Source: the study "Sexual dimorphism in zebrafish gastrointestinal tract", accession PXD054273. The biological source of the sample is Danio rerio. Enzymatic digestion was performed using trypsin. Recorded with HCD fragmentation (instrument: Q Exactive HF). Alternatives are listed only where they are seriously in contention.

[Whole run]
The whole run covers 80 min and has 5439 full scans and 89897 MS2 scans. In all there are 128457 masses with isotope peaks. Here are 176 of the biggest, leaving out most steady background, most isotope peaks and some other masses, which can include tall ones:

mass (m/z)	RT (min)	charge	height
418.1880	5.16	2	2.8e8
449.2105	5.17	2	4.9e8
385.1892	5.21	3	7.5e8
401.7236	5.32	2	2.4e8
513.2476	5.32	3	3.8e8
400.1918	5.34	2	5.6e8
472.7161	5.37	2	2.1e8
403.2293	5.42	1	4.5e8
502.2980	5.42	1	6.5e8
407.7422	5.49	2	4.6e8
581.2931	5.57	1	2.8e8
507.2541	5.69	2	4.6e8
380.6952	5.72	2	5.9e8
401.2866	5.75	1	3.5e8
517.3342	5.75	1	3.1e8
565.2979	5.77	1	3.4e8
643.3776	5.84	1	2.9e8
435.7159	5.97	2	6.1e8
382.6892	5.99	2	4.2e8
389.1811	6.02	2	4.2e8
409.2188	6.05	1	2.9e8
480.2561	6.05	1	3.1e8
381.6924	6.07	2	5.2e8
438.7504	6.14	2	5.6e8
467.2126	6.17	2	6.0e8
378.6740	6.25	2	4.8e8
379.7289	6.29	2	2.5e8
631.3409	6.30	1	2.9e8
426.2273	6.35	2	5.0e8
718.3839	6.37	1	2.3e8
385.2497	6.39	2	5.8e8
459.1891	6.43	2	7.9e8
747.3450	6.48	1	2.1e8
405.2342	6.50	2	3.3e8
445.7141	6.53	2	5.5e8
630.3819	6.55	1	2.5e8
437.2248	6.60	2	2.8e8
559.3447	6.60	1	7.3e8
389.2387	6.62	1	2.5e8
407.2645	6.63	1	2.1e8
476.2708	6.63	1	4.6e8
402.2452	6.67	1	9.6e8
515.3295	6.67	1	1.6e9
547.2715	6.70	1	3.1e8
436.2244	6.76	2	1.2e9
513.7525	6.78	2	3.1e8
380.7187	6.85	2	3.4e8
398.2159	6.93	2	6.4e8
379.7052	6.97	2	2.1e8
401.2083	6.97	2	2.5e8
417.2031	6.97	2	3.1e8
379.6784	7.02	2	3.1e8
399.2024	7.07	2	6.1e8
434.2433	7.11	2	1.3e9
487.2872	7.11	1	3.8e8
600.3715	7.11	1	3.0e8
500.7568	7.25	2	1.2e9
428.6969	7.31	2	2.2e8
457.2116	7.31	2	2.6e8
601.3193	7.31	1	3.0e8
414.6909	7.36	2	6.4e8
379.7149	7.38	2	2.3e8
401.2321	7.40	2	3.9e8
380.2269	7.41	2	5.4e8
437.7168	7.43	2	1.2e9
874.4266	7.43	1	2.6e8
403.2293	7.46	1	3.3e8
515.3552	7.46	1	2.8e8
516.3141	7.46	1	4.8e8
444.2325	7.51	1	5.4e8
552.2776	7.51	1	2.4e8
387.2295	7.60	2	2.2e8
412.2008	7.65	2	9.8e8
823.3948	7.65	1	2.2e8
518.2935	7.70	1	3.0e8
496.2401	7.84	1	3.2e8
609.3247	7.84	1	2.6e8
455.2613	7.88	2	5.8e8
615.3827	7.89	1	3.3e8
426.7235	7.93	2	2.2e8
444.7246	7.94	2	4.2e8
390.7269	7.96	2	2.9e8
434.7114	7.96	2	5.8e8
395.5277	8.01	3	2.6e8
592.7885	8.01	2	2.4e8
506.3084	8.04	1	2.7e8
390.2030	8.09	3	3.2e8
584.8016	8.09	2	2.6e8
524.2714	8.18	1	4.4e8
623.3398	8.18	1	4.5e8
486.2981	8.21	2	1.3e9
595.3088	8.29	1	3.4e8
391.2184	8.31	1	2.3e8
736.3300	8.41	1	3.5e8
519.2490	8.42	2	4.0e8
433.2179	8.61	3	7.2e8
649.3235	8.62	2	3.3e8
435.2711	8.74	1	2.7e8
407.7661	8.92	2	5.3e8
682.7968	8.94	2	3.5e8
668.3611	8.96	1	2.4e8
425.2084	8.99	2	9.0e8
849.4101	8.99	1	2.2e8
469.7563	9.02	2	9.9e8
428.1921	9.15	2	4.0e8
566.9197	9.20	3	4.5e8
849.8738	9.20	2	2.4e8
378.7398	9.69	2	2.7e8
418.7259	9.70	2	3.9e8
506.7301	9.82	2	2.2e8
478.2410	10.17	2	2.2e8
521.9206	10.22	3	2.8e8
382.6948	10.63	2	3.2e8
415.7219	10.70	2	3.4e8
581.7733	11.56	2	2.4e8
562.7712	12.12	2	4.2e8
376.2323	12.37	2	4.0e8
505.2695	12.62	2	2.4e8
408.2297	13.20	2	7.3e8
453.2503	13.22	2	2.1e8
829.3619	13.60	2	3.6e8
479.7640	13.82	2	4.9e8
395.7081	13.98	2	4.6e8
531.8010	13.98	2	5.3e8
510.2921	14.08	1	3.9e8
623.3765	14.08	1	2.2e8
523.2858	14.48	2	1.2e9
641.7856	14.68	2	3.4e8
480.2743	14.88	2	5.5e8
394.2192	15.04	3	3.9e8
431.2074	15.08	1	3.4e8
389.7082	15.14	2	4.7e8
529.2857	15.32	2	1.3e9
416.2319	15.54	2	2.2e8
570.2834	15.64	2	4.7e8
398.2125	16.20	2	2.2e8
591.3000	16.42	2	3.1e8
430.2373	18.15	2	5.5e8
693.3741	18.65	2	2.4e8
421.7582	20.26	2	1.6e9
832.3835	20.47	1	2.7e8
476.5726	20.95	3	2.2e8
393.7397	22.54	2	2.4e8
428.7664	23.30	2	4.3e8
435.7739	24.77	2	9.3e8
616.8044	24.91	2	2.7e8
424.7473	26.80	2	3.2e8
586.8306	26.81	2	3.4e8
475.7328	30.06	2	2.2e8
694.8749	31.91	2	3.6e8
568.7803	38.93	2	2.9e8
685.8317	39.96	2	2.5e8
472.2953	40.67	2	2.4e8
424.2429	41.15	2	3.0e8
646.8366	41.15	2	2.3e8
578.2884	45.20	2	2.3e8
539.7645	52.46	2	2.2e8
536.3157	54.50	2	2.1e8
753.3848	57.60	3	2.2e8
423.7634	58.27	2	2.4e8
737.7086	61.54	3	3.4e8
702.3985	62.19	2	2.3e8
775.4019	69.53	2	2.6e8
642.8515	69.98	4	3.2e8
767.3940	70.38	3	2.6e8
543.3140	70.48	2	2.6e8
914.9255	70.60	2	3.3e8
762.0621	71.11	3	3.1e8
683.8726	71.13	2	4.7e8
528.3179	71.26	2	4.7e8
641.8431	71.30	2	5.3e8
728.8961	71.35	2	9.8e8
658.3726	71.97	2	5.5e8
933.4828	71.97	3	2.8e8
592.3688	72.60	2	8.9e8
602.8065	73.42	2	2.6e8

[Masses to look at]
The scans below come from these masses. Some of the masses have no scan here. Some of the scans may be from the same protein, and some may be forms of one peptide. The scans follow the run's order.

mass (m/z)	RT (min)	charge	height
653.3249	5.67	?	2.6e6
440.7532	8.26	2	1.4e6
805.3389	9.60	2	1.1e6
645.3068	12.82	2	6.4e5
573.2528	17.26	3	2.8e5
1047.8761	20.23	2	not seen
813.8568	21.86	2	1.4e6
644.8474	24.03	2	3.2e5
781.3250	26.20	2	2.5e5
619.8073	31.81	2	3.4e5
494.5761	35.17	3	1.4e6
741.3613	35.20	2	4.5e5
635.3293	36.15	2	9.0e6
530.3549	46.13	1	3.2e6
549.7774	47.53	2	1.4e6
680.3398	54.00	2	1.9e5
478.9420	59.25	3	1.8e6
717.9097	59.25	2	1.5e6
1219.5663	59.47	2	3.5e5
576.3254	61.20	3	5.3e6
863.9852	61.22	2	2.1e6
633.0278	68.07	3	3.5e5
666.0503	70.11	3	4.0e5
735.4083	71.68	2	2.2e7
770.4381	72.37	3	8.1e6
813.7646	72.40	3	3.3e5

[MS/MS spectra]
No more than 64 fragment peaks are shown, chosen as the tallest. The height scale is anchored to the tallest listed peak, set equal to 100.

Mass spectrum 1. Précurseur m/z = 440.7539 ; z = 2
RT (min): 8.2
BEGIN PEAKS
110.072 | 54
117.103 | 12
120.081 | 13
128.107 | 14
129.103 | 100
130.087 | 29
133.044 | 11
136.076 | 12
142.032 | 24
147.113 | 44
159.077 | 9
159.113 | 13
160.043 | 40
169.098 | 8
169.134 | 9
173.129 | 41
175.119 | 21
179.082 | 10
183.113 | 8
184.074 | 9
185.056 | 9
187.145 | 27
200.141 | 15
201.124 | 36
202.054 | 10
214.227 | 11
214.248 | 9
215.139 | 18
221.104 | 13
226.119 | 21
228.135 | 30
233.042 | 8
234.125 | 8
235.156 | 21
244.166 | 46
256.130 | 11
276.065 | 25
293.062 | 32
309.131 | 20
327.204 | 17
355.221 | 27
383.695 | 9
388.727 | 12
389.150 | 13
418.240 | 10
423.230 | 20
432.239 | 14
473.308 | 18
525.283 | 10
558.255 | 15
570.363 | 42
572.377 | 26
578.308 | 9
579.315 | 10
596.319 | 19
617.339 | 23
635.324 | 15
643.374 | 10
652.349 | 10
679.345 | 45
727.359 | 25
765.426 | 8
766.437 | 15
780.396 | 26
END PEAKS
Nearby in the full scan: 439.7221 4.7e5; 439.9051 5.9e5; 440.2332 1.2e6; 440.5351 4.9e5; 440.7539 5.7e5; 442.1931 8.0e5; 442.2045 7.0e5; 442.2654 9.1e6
Annotated peaks:
y1 +K: 147.113
y4 +QVV: 473.308
y5 +V: 572.377
y6^2 +H: 355.221
b3 +NGH: 309.131
b6 +VQV: 635.324
y1-18: 129.103
y1-17: 130.087
precursor-17^2: 432.239
H immonium: 110.072
Candidates:
* NGHVQVVK (prob. 80%)
Protein: Ankyrin repeat and SOCS box protein 2 isoform X1 (asb2a.2, A0AC58I598), if the peptide is right

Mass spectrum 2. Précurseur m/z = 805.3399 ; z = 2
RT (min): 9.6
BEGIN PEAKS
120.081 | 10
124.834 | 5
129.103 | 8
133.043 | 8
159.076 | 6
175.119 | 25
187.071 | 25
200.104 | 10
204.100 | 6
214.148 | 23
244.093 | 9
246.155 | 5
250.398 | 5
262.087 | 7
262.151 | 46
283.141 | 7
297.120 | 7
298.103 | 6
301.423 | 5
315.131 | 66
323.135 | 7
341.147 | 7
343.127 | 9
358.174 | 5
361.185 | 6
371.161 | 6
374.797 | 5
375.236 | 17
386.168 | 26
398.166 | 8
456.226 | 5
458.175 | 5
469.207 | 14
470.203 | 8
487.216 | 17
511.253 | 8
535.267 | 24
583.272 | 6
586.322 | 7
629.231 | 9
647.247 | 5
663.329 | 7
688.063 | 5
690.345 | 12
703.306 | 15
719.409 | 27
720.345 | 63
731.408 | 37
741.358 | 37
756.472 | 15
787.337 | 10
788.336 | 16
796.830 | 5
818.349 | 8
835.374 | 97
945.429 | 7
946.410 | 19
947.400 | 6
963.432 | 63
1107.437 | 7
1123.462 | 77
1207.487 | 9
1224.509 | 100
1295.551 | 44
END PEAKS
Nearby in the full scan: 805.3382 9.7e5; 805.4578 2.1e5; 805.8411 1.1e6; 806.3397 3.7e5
Annotated peaks:
y1 +R: 175.119
y2 +S: 262.151
y3 +I: 375.236
y4 +C(cam): 535.267
y5 +Q: 663.329
y6 +G: 720.345
y7 +N(deam): 835.374
y8 +Q: 963.432
y9 +C(cam): 1123.462
y10 +T: 1224.509
y11 +A: 1295.551
b2 +AD: 187.071
b3 +Q: 315.131
b4 +A: 386.168
b5 +T: 487.216
b6 +C(cam): 647.247
y7-17: 818.349
y8-18: 945.429
y8-17: 946.410
y10-17: 1207.487
b3-18: 297.120
b3-17: 298.103
b5-18: 469.207
b6-18: 629.231
a2: 159.076
a4: 358.174
precursor-17^2: 796.830
int(QA): 200.104
int(DQ): 244.093
int(TC(cam)): 262.087
C(cam) immonium: 133.043
Candidates:
* ADQATC(cam)QN(deam)GQC(cam)ISR (prob. 99%)
Protein: Basement membrane-specific heparan sulfate proteoglycan core protein isoform X6 (hspg2, A0A8M9PWW1)

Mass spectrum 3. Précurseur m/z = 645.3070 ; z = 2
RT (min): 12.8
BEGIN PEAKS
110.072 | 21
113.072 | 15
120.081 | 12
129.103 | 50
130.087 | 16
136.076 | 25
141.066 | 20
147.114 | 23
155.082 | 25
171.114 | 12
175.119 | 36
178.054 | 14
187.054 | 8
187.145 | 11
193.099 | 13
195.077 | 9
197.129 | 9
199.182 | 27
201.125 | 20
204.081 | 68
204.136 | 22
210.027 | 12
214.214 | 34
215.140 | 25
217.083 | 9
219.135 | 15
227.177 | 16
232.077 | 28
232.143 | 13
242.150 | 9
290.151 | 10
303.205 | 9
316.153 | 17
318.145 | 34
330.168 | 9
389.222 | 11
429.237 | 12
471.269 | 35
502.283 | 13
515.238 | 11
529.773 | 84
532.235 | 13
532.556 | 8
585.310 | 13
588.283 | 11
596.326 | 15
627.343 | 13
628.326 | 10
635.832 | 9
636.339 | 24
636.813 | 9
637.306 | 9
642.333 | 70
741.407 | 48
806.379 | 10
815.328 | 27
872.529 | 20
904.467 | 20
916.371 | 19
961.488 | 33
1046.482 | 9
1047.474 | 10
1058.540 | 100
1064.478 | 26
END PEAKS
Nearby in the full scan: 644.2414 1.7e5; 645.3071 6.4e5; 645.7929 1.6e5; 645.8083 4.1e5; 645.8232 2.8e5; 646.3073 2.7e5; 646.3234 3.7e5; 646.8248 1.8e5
Annotated peaks:
y1 +R: 175.119
y4 +PQA: 471.269
y5 +N: 585.310
y6 +G: 642.333
y7 +V: 741.407
y8 +Y: 904.467
y9 +G: 961.488
y10 +P: 1058.540
y10^2: 529.773
b2 +C(cam)A: 232.077
a2: 204.081
int(PG): 155.082
int(PGY): 318.145
int(PGYVGN): 588.283
Y immonium: 136.076
Candidates:
* C(cam)APGYVGNPQAR (prob. 99%)
Protein: Basement membrane-specific heparan sulfate proteoglycan core protein isoform X6 (hspg2, A0A8M9PWW1)

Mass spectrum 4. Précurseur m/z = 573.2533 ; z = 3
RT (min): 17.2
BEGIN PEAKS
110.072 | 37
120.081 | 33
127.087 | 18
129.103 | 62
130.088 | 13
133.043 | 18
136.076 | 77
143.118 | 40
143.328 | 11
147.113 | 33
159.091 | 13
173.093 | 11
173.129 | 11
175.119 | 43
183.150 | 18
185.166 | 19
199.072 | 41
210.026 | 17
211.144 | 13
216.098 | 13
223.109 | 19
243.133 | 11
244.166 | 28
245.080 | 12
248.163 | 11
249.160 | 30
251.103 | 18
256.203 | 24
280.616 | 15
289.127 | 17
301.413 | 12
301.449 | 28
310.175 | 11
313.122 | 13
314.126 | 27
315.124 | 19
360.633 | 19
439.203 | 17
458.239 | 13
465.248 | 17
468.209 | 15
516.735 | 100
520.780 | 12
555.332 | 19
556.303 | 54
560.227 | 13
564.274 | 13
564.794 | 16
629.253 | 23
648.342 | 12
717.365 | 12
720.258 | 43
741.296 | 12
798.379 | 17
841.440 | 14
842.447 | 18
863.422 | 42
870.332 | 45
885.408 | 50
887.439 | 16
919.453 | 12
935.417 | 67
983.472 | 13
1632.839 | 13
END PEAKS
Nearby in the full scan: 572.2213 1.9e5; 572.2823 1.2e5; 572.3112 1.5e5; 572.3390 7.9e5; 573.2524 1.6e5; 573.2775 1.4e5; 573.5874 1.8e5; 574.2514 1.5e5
Annotated peaks:
y1 +K: 147.113
y2 +P: 244.166
y7: 798.379
y8 +S: 885.408
b4: 560.227
b4^2: 280.616
b5 +C(cam): 720.258
b5^2: 360.633
y1-18: 129.103
y1-17: 130.088
C(cam) immonium: 133.043
Y immonium: 136.076
Candidates:
* RC(cam)ENC(cam)ISGYYGNPK (prob. 90%)
Protein: Basement membrane-specific heparan sulfate proteoglycan core protein isoform X6 (hspg2, A0A8M9PWW1)

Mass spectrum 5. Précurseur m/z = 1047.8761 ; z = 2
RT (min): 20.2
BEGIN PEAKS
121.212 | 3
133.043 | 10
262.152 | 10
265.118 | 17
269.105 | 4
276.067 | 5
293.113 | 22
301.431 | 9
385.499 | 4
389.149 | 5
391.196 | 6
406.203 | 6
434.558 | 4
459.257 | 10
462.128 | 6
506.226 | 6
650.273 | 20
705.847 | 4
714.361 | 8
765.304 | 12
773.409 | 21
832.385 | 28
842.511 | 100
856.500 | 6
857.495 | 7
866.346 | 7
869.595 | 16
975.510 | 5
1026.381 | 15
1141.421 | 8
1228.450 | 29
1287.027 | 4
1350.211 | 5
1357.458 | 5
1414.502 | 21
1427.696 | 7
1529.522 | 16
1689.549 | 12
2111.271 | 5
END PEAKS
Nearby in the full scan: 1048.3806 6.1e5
Annotated peaks:
y2 +SR: 262.152
y3 +E: 391.196
y4 +D: 506.226
y6 +GS: 650.273
y7 +D: 765.304
y8 +T: 866.346
y9 +C(cam): 1026.381
y10 +D: 1141.421
y11 +S: 1228.450
y12 +E: 1357.458
y13 +G: 1414.502
y14 +D: 1529.522
y15 +C(cam): 1689.549
b2 +EY: 293.113
b3 +L: 406.203
a2: 265.118
int(C(cam)D): 276.067
int(LC(cam)D): 389.149
int(C(cam)DGE): 462.128
C(cam) immonium: 133.043
Candidates:
* EYLC(cam)DGESDC(cam)TDGSDESR (prob. 99%)
Protein: Basement membrane-specific heparan sulfate proteoglycan core protein isoform X6 (hspg2, A0A8M9PWW1)

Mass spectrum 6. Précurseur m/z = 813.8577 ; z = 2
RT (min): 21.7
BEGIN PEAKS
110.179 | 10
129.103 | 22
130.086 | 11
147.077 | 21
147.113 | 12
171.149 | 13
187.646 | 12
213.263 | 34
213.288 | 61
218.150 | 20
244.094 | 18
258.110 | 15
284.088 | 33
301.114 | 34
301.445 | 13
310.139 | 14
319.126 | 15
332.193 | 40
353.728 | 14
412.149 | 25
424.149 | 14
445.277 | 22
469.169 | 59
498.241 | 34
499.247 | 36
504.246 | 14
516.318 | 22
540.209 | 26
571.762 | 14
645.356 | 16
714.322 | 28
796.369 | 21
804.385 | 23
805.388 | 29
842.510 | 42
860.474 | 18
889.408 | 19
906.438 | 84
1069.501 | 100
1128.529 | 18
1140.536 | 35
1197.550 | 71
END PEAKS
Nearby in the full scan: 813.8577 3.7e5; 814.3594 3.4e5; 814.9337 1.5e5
Annotated peaks:
y1 +K: 147.113
y2 +A: 218.150
y3 +N: 332.193
y4 +I: 445.277
y5 +A: 516.318
y6 +E: 645.356
y7 +C(cam): 805.388
y8 +T: 906.438
y9 +Y: 1069.501
y10 +A: 1140.536
y11 +G: 1197.550
y1-18: 129.103
y1-17: 130.086
y8-17: 889.408
b3-18: 284.088
b4-18: 412.149
b5-18: 469.169
b6-18: 540.209
int(DQ): 244.094
int(GDQ): 301.114
Candidates:
* EGDQGAYTC(cam)EAINAK (prob. 99%)
Protein: Basement membrane-specific heparan sulfate proteoglycan core protein isoform X6 (hspg2, A0A8M9PWW1)

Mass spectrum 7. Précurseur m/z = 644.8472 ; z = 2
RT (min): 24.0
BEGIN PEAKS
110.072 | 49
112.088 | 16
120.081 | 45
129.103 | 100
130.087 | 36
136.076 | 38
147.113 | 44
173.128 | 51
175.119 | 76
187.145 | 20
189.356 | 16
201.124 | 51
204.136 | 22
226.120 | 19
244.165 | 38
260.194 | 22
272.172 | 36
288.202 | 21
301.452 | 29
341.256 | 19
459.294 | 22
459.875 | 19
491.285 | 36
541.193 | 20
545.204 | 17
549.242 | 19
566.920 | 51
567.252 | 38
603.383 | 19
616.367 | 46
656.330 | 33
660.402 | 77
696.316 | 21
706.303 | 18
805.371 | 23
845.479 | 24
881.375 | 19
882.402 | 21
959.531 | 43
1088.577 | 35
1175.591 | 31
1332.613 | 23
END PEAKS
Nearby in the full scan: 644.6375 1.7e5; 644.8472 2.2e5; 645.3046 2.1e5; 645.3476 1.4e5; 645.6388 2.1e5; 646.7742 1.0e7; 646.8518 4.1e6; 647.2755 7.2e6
Annotated peaks:
y1 +R: 175.119
y2 +I: 288.202
y5 +TLT: 603.383
y6 +G: 660.402
y8 +GQ: 845.479
y9 +N: 959.531
y10 +E: 1088.577
y11 +S: 1175.591
b2 +IS: 201.124
a2: 173.128
R-17 immonium: 112.088
Candidates:
* ISENGQGTLTIR (prob. 99%)
Protein: Basement membrane-specific heparan sulfate proteoglycan core protein isoform X6 (hspg2, A0A8M9PWW1)

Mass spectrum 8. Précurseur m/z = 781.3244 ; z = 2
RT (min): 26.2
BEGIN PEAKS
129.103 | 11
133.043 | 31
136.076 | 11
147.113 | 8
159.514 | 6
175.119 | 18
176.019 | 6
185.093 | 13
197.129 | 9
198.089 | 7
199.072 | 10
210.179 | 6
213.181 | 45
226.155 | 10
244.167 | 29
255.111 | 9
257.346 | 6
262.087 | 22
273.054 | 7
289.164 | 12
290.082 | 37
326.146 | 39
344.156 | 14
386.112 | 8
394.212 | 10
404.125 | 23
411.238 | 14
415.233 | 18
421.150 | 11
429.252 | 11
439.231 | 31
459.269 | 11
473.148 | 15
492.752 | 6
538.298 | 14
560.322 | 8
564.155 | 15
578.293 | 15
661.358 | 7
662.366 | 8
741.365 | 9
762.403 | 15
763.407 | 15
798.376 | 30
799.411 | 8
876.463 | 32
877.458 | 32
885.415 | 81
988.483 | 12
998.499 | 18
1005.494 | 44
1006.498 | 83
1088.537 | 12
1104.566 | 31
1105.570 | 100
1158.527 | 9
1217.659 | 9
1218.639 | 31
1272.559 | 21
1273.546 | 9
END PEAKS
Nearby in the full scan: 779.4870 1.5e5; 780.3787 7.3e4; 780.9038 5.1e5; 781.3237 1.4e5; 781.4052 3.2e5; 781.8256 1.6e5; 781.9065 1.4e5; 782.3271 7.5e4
Compared with scan 4, the neutral mass is about 156.10 Da lighter. Shared peaks include that scan's y1, y2, y7 and y8. Shifted by that mass: scan 4's b4 to 404.125 (b3 here), b5 to 564.155 (b4 here).
Annotated peaks:
y1 +K: 147.113
y2 +P: 244.167
y4 +GN: 415.233
y5 +Y: 578.293
y6 +Y: 741.365
y7 +G: 798.376
y8 +S: 885.415
y9 +I: 998.499
y10 +C(cam): 1158.527
y11 +N: 1272.559
b2 +C(cam)E: 290.082
b3 +N: 404.125
b4 +C(cam): 564.155
y1-18: 129.103
y2-18: 226.155
b3-18: 386.112
a1: 133.043
a2: 262.087
Y immonium: 136.076
Candidates:
* C(cam)ENC(cam)ISGYYGNPK (prob. 99%)
Protein: Basement membrane-specific heparan sulfate proteoglycan core protein isoform X6 (hspg2, A0A8M9PWW1)
Apparently also in the isolation window: AGGGTIVENTTTGINR, charge 2, m/z 780.90; its peaks: y1 175.119, y2 289.164, b5 344.156, y4 459.269, y8 876.463, y9 1005.494, y10 1104.566, y11 1217.659

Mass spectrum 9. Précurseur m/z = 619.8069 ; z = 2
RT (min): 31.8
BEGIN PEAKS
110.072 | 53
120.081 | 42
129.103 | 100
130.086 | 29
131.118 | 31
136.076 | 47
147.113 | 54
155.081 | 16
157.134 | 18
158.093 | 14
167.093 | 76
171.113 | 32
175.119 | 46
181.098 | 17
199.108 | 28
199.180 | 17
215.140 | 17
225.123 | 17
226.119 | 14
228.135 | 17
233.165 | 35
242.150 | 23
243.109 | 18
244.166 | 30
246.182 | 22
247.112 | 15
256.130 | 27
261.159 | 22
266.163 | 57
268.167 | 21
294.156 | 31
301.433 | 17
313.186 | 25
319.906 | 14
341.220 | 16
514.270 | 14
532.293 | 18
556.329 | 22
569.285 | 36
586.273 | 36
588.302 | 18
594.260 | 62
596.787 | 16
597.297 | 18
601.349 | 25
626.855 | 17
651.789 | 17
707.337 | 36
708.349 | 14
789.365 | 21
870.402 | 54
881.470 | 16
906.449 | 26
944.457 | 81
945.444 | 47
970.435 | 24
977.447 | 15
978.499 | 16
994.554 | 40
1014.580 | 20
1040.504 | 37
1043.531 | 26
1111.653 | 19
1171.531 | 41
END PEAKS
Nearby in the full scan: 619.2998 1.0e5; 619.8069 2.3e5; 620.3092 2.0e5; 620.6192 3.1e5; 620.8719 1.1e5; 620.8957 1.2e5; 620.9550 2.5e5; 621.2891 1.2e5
Annotated peaks:
y1 +K: 147.113
y5: 594.260
y6 +L: 707.337
y7 +Y: 870.402
y9 +GL: 1040.504
y10^2 +P: 569.285
b2 +TP: 199.108
b3 +G: 256.130
y1-18: 129.103
y1-17: 130.086
b2-18: 181.098
b5-18: 514.270
b9-18: 945.444
a2: 171.113
a3: 228.135
int(PGL): 268.167
Y immonium: 136.076
Candidates:
* TPGLYLGTC(cam)EK (prob. 99%)
Protein: Basement membrane-specific heparan sulfate proteoglycan core protein isoform X6 (hspg2, A0A8M9PWW1)

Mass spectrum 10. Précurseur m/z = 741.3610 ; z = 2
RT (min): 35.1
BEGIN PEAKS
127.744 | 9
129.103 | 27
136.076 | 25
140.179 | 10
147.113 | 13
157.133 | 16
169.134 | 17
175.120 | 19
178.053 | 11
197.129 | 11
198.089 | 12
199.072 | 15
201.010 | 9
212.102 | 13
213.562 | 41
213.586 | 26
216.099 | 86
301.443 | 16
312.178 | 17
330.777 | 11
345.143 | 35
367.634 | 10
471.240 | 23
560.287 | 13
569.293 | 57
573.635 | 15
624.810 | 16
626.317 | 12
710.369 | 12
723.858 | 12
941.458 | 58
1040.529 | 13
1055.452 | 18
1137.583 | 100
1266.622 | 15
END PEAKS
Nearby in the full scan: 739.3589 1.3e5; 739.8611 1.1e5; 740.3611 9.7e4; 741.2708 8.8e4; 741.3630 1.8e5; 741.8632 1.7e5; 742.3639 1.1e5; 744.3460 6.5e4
Annotated peaks:
y1 +R: 175.120
y2 +H: 312.178
y4 +QW: 626.317
y7 +SLD: 941.458
y7^2: 471.240
y8 +V: 1040.529
y9 +P: 1137.583
y9^2: 569.293
y10 +E: 1266.622
b2 +SQ: 216.099
b3 +E: 345.143
y9-18^2: 560.287
y10-18^2: 624.810
b2-18: 198.089
b2-17: 199.072
int(PV-28): 169.134
int(PV): 197.129
Candidates:
* SQEPVSLDQWHR (prob. 99%)
Protein: Basement membrane-specific heparan sulfate proteoglycan core protein isoform X6 (hspg2, A0A8M9PWW1)

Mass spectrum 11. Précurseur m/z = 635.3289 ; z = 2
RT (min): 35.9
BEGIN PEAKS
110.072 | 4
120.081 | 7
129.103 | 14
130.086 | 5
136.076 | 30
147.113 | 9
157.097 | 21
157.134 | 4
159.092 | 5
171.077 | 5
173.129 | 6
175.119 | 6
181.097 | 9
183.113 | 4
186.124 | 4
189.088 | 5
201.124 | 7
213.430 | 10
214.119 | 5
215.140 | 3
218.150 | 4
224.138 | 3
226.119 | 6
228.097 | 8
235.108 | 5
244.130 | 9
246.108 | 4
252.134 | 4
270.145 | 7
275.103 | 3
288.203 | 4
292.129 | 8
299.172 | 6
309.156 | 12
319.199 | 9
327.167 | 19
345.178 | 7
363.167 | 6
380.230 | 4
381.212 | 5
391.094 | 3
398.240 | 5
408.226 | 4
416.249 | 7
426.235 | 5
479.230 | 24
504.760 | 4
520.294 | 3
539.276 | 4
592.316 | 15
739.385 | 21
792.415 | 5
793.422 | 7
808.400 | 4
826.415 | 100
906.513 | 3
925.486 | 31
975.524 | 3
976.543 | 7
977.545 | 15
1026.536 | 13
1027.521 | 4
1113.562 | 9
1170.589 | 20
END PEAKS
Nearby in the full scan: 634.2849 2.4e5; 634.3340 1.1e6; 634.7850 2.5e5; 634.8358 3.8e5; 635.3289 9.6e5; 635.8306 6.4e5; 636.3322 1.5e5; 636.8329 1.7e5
Annotated peaks:
y1 +K: 147.113
y2 +A: 218.150
y3 +T: 319.199
y4 +C(cam): 479.230
y5 +I: 592.316
y6 +F: 739.385
y7 +S: 826.415
y8 +V: 925.486
y9 +T: 1026.536
y10 +S: 1113.562
y11 +G: 1170.589
b2 +VG: 157.097
b3 +S: 244.130
b4 +T: 345.178
y1-17: 130.086
y2-17: 201.124
y7-18: 808.400
y9-18^2: 504.760
b3-18: 226.119
b4-18: 327.167
b5-18: 426.235
a2: 129.103
int(ST-18): 171.077
int(ST): 189.088
int(GST-18): 228.097
int(SF): 235.108
int(GST): 246.108
F immonium: 120.081
Candidates:
* VGSTVSFIC(cam)TAK (prob. 99%)
Protein: Basement membrane-specific heparan sulfate proteoglycan core protein isoform X6 (hspg2, A0A8M9PWW1)

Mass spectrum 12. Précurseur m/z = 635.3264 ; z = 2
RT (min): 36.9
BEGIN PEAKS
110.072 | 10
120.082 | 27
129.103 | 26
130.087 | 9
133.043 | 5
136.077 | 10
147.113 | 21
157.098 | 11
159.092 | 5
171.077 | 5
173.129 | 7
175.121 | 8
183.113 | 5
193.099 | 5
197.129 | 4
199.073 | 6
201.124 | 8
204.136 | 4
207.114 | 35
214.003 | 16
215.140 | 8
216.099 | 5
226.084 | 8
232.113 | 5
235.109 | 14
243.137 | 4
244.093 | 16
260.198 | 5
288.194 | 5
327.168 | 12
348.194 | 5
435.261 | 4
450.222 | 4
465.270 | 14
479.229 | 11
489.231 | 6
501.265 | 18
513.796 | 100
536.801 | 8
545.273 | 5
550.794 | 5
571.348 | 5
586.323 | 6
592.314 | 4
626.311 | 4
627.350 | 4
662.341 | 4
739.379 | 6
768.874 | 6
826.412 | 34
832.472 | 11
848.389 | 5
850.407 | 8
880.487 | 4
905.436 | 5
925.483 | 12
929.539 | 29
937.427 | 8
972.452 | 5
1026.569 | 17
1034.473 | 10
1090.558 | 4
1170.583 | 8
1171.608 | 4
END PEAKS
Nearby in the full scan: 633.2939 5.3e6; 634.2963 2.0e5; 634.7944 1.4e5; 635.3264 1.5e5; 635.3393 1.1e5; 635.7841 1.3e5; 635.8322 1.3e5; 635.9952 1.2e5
The same precursor as scan 11. The peaks in common include that scan's b2, y1, y4, y5, y6, y7, y8 and y11.
Annotated peaks:
y1 +K: 147.113
y4 +C(cam)TA: 479.229
y5 +I: 592.314
y6 +F: 739.379
y7 +S: 826.412
y8 +V: 925.483
y11 +GST: 1170.583
b2 +VG: 157.098
y1-17: 130.087
y2-17: 201.124
b4-18: 327.168
a2: 129.103
int(SFI): 348.194
F immonium: 120.082
C(cam) immonium: 133.043
Candidates:
* VGSTVSFIC(cam)TAK (prob. 99%)
Protein: Basement membrane-specific heparan sulfate proteoglycan core protein isoform X6 (hspg2, A0A8M9PWW1)

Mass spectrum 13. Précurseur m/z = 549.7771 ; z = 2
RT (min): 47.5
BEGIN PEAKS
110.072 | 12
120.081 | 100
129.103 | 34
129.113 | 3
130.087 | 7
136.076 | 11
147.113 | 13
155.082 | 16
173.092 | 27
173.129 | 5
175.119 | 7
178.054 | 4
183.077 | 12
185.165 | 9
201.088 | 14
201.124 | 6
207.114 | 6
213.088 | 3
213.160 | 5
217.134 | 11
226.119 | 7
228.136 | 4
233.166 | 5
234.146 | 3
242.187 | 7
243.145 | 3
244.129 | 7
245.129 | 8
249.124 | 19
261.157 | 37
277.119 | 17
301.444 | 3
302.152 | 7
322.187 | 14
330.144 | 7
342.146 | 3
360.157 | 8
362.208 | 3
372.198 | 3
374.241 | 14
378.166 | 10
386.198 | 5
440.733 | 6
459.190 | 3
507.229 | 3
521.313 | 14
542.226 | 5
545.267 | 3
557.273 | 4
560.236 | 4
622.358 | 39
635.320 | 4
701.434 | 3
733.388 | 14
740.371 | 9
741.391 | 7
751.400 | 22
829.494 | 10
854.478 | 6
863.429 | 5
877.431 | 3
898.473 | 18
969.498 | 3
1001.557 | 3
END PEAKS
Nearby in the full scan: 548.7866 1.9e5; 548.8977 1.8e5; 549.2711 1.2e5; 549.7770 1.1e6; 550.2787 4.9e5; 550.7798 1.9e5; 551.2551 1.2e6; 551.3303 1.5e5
Annotated peaks:
y1 +K: 147.113
y2 +N: 261.157
y3 +I: 374.241
y4 +F: 521.313
y5 +T: 622.358
y6 +E: 751.400
y7 +F: 898.473
y8 +A: 969.498
b2 +EA: 201.088
y1-18: 129.103
y1-17: 130.087
y2-18: 243.145
y2-17: 244.129
y6-18: 733.388
y7-18^2: 440.733
b2-18: 183.077
b3-18: 330.144
b4-18: 459.190
b5-18: 560.236
a2: 173.092
int(IN): 228.136
int(TF): 249.124
int(FE): 277.119
int(FET-18): 360.157
int(TFI): 362.208
int(FET): 378.166
F immonium: 120.081
Candidates:
* EAFETFINK (prob. 99%)
Protein: Cullin-4B (cul4b, F8W428)

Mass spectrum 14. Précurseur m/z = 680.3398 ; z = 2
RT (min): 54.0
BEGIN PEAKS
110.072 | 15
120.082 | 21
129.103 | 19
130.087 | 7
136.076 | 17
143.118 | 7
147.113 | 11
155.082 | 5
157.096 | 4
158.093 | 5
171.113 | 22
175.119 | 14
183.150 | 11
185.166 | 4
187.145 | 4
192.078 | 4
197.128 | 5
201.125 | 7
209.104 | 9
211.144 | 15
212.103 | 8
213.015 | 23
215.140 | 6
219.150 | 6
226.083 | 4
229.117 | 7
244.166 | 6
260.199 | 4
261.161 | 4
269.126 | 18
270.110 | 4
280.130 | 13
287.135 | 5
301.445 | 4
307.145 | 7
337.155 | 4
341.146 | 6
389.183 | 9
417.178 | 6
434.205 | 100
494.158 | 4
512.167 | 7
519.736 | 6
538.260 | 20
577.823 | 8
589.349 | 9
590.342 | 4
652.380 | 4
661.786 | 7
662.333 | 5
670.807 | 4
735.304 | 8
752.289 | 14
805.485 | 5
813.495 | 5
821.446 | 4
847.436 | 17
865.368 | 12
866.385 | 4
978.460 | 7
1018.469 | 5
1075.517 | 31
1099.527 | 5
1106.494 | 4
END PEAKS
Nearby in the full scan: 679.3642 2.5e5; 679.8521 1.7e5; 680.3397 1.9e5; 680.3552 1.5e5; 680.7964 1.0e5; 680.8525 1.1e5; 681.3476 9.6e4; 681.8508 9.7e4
Annotated peaks: no assignments
Candidates: not identified

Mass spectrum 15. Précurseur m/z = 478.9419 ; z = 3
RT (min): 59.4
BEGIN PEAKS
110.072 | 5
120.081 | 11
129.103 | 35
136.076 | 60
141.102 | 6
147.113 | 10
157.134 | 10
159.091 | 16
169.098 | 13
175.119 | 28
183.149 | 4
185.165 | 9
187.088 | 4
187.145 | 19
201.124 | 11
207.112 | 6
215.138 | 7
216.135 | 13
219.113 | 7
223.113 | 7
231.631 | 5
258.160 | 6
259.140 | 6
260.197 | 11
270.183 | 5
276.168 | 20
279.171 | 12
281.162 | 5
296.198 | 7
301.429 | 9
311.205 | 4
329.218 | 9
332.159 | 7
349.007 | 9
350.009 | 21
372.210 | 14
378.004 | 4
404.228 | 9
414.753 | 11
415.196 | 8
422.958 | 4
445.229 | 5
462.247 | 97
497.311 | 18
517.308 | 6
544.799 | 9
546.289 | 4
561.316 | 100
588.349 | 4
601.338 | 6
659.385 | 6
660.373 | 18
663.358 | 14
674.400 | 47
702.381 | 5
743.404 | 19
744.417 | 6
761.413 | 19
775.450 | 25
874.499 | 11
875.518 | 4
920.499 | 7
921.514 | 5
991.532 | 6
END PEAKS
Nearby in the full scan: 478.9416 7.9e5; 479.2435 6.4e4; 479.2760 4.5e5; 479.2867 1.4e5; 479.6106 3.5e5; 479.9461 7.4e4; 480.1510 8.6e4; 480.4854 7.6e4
Annotated peaks:
y1 +R: 175.119
y2 +T: 276.168
y3 +W: 462.247
y3^2: 231.631
y4 +V: 561.316
y4^2: 281.162
y5 +L: 674.400
y6 +T: 775.450
b2 +SK: 216.135
b3 +L: 329.218
b5 +PA: 497.311
b6 +Y: 660.373
b7 +T: 761.413
b8 +L: 874.499
y2-18: 258.160
y2-17: 259.140
y3-17^2: 223.113
y7-18: 920.499
y8-18: 991.532
y9-18^2: 544.799
y10-18^2: 601.338
b3-18: 311.205
b7-18: 743.404
b7-18^2: 372.210
int(PA-28): 141.102
int(PA): 169.098
int(TL-28): 187.145
int(TL): 215.138
int(PAY): 332.159
Y immonium: 136.076
W immonium: 159.091
Candidates:
* SKLPAYTLVWTR (prob. 99%)
Protein: Basement membrane-specific heparan sulfate proteoglycan core protein isoform X6 (hspg2, A0A8M9PWW1)

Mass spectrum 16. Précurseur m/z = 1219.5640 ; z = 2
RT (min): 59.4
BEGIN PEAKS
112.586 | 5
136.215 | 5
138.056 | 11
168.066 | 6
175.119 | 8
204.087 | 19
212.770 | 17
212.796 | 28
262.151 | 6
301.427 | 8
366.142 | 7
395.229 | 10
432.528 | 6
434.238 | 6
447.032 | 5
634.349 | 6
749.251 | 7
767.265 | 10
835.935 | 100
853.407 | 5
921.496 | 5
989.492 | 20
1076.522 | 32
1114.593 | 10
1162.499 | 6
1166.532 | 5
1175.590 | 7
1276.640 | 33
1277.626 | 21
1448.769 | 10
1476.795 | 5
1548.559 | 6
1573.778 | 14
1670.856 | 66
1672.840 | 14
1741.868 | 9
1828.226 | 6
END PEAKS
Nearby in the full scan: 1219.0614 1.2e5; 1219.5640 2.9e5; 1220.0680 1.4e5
Annotated peaks:
y1 +R: 175.119
y2 +S: 262.151
y4 +TA: 434.238
y6 +SI: 634.349
y9 +PEE: 989.492
y10 +S: 1076.522
y11 +V: 1175.590
y12 +T: 1276.640
y16: 1670.856
y16^2: 835.935
b7: 767.265
y22-18^2: 1166.532
b7-18: 749.251
int(PPTV): 395.229
Candidates:
* SDEFGC(cam)APPTVTVSPEESITASR via the M+1 peak (prob. 99%)
Protein: Basement membrane-specific heparan sulfate proteoglycan core protein isoform X6 (hspg2, A0A8M9PWW1)

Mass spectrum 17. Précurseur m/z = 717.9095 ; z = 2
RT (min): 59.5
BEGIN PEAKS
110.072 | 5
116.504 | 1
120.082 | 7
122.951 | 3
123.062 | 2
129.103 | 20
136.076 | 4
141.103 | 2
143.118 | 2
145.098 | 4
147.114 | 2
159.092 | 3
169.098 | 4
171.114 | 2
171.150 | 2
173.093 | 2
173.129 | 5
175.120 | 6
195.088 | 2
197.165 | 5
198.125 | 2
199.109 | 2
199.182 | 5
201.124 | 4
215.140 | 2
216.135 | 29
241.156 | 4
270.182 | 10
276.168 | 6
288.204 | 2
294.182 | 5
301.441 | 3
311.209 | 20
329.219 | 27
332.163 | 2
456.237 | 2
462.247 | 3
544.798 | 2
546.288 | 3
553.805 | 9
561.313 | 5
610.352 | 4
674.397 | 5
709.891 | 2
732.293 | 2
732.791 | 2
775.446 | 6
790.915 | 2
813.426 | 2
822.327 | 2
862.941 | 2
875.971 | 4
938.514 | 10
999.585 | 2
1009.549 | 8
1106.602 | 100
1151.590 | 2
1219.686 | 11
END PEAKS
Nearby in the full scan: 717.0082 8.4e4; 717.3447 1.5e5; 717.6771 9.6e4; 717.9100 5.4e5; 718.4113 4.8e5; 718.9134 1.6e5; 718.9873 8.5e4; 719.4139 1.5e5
Same neutral mass as scan 15, at another charge and at about the same time. The peaks in common include scan 15's b2, b3, y1, y2, y3, y4, y5 and y6.
Annotated peaks:
y1 +R: 175.120
y2 +T: 276.168
y3 +W: 462.247
y4 +V: 561.313
y5 +L: 674.397
y6 +T: 775.446
y7 +Y: 938.514
y8 +A: 1009.549
y9 +P: 1106.602
y9^2: 553.805
y10 +L: 1219.686
y10^2: 610.352
b2 +SK: 216.135
b3 +L: 329.219
y9-18^2: 544.798
b2-18: 198.125
b2-17: 199.109
b3-18: 311.209
int(PA-28): 141.103
int(PA): 169.098
int(TL): 215.140
int(PAY): 332.163
Y immonium: 136.076
W immonium: 159.092
Candidates:
* SKLPAYTLVWTR (prob. 99%)
Protein: Basement membrane-specific heparan sulfate proteoglycan core protein isoform X6 (hspg2, A0A8M9PWW1)

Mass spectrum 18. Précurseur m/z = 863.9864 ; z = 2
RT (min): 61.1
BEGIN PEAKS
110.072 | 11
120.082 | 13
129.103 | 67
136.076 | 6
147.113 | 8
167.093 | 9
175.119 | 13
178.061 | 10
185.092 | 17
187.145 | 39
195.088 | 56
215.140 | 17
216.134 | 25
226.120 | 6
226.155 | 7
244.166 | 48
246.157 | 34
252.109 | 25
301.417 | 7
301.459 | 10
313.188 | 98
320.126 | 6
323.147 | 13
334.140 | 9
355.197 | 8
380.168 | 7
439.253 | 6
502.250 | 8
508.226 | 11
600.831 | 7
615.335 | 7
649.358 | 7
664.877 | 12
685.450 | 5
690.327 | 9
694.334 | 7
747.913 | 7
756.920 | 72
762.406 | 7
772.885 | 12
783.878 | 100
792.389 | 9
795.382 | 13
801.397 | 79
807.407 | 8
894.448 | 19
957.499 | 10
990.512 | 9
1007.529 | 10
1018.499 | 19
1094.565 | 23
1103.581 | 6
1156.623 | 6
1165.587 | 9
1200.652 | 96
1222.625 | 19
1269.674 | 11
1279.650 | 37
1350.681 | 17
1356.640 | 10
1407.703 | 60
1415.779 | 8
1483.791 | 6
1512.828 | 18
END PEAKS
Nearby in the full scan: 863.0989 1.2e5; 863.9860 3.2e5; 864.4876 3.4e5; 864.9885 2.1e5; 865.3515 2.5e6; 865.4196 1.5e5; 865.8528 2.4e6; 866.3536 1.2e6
Annotated peaks:
y1 +K: 147.113
y2 +P: 244.166
y4 +EE: 502.250
y5 +I: 615.335
y6 +F: 762.406
y8 +EV: 990.512
y10 +PI: 1200.652
y10^2: 600.831
y11^2 +K: 664.877
y12 +S: 1415.779
y13 +P: 1512.828
y13^2: 756.920
b2 +TL: 215.140
b13: 1483.791
y1-18: 129.103
y2-18: 226.155
y3-18: 355.197
y13-18^2: 747.913
a2: 187.145
int(PSK): 313.188
int(PIEV): 439.253
F immonium: 120.082
Candidates:
* TLPSKPIEVFIEEPK (prob. 99%)
Protein: Basement membrane-specific heparan sulfate proteoglycan core protein isoform X6 (hspg2, A0A8M9PWW1)

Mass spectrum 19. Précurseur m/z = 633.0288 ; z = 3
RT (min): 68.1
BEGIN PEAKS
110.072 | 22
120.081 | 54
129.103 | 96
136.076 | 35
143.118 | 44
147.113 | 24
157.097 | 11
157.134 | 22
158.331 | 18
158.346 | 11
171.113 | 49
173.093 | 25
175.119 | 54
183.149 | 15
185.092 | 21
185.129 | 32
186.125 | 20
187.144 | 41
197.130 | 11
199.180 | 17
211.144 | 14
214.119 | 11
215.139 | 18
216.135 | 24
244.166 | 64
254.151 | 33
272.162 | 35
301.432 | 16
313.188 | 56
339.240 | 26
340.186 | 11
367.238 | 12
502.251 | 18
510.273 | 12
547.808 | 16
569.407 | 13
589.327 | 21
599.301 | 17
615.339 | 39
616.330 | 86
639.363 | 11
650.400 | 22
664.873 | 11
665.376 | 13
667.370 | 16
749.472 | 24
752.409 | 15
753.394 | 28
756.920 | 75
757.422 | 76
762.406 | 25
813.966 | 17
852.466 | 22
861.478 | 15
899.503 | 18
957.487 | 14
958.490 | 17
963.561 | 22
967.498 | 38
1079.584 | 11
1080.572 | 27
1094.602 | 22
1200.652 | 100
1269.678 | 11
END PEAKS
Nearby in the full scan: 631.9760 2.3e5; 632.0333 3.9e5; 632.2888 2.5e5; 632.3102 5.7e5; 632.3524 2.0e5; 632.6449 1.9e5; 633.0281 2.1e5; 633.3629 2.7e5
Against scan 18, the neutral mass is about 170.11 Da heavier. The peaks in common include that scan's y1, y2, y4, y5, y6, y10, y11^2 and y13^2.
Annotated peaks:
y1 +K: 147.113
y2 +P: 244.166
y4 +EE: 502.251
y5 +I: 615.339
y6 +F: 762.406
y7 +V: 861.478
y10 +PIE: 1200.652
y11^2 +K: 664.873
y13^2 +PS: 756.920
y16^2 +ATL: 899.503
b2 +VA: 171.113
b3 +T: 272.162
y1-18: 129.103
b3-18: 254.151
b4-18: 367.238
a2: 143.118
int(PSK): 313.188
int(KPI): 339.240
int(PIE): 340.186
F immonium: 120.081
y11^2 M+1: 665.376
y13^2 M+1: 757.422
Candidates:
* VATLPSKPIEVFIEEPK (prob. 99%)
Protein: Basement membrane-specific heparan sulfate proteoglycan core protein isoform X6 (hspg2, A0A8M9PWW1)

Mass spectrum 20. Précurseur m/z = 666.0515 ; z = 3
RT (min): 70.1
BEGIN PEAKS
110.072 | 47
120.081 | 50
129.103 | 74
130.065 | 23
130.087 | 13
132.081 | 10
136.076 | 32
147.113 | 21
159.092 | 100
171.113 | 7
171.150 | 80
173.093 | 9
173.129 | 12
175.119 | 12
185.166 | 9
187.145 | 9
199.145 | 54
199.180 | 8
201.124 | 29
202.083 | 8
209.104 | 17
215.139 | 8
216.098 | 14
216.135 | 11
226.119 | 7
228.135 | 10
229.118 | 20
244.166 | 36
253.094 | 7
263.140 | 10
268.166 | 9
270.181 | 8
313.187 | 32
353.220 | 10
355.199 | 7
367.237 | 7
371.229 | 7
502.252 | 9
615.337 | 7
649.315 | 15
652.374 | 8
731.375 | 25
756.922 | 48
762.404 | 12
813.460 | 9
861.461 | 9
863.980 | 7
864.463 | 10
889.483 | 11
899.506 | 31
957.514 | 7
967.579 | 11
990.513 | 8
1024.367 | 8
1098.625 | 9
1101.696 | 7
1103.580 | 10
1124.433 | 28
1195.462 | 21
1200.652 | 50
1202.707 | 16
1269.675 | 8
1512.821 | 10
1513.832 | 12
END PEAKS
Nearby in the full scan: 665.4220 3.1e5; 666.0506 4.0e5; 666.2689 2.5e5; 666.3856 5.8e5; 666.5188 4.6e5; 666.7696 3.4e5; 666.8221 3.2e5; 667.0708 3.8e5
Against scan 19, this peptide measures about 99.07 Da heavier. Recurring here: that scan's y2, y4, y5, y6, y7, y10, y13^2 and y16^2. Shifted by that mass: that scan's b2 to 270.181 (b3 here), b3 to 371.229 (b4 here).
Annotated peaks:
y1 +K: 147.113
y2 +P: 244.166
y4 +EE: 502.252
y5 +I: 615.337
y6 +F: 762.404
y7 +V: 861.461
y8 +E: 990.513
y10 +PI: 1200.652
y13 +PSK: 1512.821
y13^2: 756.922
y14^2 +L: 813.460
y15^2 +T: 863.980
y16^2 +A: 899.506
b2 +VV: 199.145
b3 +A: 270.181
b4 +T: 371.229
y1-18: 129.103
y1-17: 130.087
y3-18: 355.199
b4-18: 353.220
a2: 171.150
int(VA): 171.113
int(AT): 173.093
int(TL-28): 187.145
int(EV-28): 201.124
int(TL): 215.139
int(SK): 216.135
int(EV): 229.118
int(PSK): 313.187
F immonium: 120.081
y13 M+1: 1513.832
Candidates:
* VVATLPSKPIEVFIEEPK (prob. 99%)
Protein: Basement membrane-specific heparan sulfate proteoglycan core protein isoform X6 (hspg2, A0A8M9PWW1)

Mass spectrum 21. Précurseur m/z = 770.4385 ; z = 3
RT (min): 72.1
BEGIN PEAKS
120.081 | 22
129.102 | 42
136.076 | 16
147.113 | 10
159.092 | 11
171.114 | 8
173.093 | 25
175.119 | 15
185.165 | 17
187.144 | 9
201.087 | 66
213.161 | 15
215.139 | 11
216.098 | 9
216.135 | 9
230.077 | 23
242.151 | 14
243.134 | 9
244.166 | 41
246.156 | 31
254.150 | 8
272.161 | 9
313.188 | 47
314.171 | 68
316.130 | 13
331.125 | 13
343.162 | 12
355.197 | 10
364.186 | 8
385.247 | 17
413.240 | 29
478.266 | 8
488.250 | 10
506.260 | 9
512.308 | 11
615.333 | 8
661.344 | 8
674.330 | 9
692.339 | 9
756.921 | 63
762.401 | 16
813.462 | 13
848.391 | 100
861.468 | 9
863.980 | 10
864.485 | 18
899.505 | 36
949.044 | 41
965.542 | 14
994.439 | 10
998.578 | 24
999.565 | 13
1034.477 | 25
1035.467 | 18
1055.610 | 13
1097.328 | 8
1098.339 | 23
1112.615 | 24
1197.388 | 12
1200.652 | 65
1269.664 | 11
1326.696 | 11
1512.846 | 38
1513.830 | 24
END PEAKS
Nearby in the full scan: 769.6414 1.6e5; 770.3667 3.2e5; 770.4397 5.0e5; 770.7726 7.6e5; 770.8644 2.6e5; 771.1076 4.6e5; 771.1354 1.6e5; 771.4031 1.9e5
Relative to scan 20, the neutral mass is about 313.16 Da heavier. Recurring here: scan 20's y6, y7, y10, y13, y13^2, y14^2, y15^2 and y16^2. Moved by the same mass: that scan's b2 to 512.308 (b5 here).
Annotated peaks:
y1 +K: 147.113
y2 +P: 244.166
y5 +IEE: 615.333
y6 +F: 762.401
y7 +V: 861.468
y10 +PIE: 1200.652
y13 +PSK: 1512.846
y13^2: 756.921
y14^2 +L: 813.462
y15^2 +T: 863.980
y16^2 +A: 899.505
y17^2 +V: 949.044
y18^2 +V: 998.578
b2 +AE: 201.087
b3 +I: 314.171
b4 +V: 413.240
b5 +V: 512.308
y1-18: 129.102
y3-18: 355.197
a2: 173.093
a4: 385.247
int(VA): 171.114
int(IV-28): 185.165
int(TL-28): 187.144
int(IV): 213.161
int(TL): 215.139
int(SK): 216.135
int(EI): 243.134
int(VAT-18): 254.150
int(VAT): 272.161
int(PSK): 313.188
F immonium: 120.081
y15^2 M+1: 864.485
Candidates:
* AEIVVATLPSKPIEVFIEEPK (prob. 99%)
Protein: Basement membrane-specific heparan sulfate proteoglycan core protein isoform X6 (hspg2, A0A8M9PWW1)

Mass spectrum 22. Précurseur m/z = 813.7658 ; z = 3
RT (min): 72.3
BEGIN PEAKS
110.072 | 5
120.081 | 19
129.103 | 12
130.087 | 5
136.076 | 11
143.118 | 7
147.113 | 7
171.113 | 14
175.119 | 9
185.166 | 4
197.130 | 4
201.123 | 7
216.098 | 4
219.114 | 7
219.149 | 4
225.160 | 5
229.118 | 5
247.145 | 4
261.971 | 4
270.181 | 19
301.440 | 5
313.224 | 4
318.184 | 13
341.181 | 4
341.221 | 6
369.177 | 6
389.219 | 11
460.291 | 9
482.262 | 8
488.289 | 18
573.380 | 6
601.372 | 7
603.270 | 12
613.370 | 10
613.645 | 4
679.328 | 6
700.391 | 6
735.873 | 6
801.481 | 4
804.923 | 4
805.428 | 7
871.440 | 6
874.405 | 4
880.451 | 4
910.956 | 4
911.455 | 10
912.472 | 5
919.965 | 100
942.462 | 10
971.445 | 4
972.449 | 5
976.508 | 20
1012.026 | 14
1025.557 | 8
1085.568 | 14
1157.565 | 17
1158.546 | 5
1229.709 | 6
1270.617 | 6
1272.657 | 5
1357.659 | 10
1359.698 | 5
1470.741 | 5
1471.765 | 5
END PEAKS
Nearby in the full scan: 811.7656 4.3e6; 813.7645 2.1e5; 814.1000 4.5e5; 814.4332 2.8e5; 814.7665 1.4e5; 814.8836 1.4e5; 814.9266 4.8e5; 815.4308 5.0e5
Annotated peaks:
y1 +R: 175.119
y5: 603.270
y8 +KPN: 942.462
y10 +SQ: 1157.565
y11 +L: 1270.617
y12 +S: 1357.659
y12^2: 679.328
y13 +L: 1470.741
y13^2: 735.873
y16^2 +DGV: 871.440
y17^2 +P: 919.965
y18^2 +I: 976.508
y19^2 +A: 1012.026
y20^2 +F: 1085.568
b2 +GL: 171.113
b3 +V: 270.181
b5 +FA: 488.289
b6 +I: 601.372
y15-18^2: 804.923
y17-18^2: 910.956
y17-17^2: 911.455
a2: 143.118
a5: 460.291
a6: 573.380
int(LS): 201.123
int(SQ): 216.098
int(FA): 219.114
int(VF-28): 219.149
int(VF): 247.145
int(VFA): 318.184
int(PDGV): 369.177
int(PDGVL): 482.262
F immonium: 120.081
y15-18^2 M+1: 805.428
Candidates:
* GLVFAIPDGVLSLSQKPNPGNC(cam)R (prob. 99%)
Protein: Basement membrane-specific heparan sulfate proteoglycan core protein isoform X6 (hspg2, A0A8M9PWW1)

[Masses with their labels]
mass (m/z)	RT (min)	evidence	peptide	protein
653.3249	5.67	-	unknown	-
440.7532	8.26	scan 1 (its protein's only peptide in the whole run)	NGHVQVVK (uncertain)	asb2a.2, if the peptide is right (rests on one peptide)
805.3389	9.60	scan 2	ADQATC(cam)QN(deam)GQC(cam)ISR	hspg2
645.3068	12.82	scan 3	C(cam)APGYVGNPQAR	hspg2
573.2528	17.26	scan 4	RC(cam)ENC(cam)ISGYYGNPK	hspg2
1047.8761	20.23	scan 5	EYLC(cam)DGESDC(cam)TDGSDESR	hspg2
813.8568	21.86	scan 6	EGDQGAYTC(cam)EAINAK	hspg2
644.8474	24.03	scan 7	ISENGQGTLTIR	hspg2
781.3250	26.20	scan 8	C(cam)ENC(cam)ISGYYGNPK	hspg2
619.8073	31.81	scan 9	TPGLYLGTC(cam)EK	hspg2
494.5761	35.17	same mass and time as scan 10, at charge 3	SQEPVSLDQWHR	hspg2
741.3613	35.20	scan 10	SQEPVSLDQWHR	hspg2
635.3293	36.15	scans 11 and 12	VGSTVSFIC(cam)TAK	hspg2
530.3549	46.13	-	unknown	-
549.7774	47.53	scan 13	EAFETFINK	cul4b
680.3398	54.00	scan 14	unknown	-
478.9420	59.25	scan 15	SKLPAYTLVWTR	hspg2
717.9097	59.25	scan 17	SKLPAYTLVWTR	hspg2
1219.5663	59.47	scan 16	SDEFGC(cam)APPTVTVSPEESITASR via the M+1 peak	hspg2
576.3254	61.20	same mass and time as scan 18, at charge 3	TLPSKPIEVFIEEPK	hspg2
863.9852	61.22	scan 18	TLPSKPIEVFIEEPK	hspg2
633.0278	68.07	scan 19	VATLPSKPIEVFIEEPK	hspg2
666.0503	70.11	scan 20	VVATLPSKPIEVFIEEPK	hspg2
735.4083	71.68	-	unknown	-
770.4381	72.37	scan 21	AEIVVATLPSKPIEVFIEEPK	hspg2
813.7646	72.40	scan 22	GLVFAIPDGVLSLSQKPNPGNC(cam)R	hspg2

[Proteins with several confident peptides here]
- Scans 2, 3, 4, 5, 6, 7, 8, 9, 10, 11, 12, 15, 16, 17, 18, 19, 20, 21 and 22: 17 peptides of Basement membrane-specific heparan sulfate proteoglycan core protein isoform X6 (hspg2, A0A8M9PWW1). These scans cover residues 279-310, 390-412, 448-459, 463-500, 1138-1148, 1176-1189, 1786-1797, 1889-1909, 1915-1938 and 3288-3299 of its 3691 residues.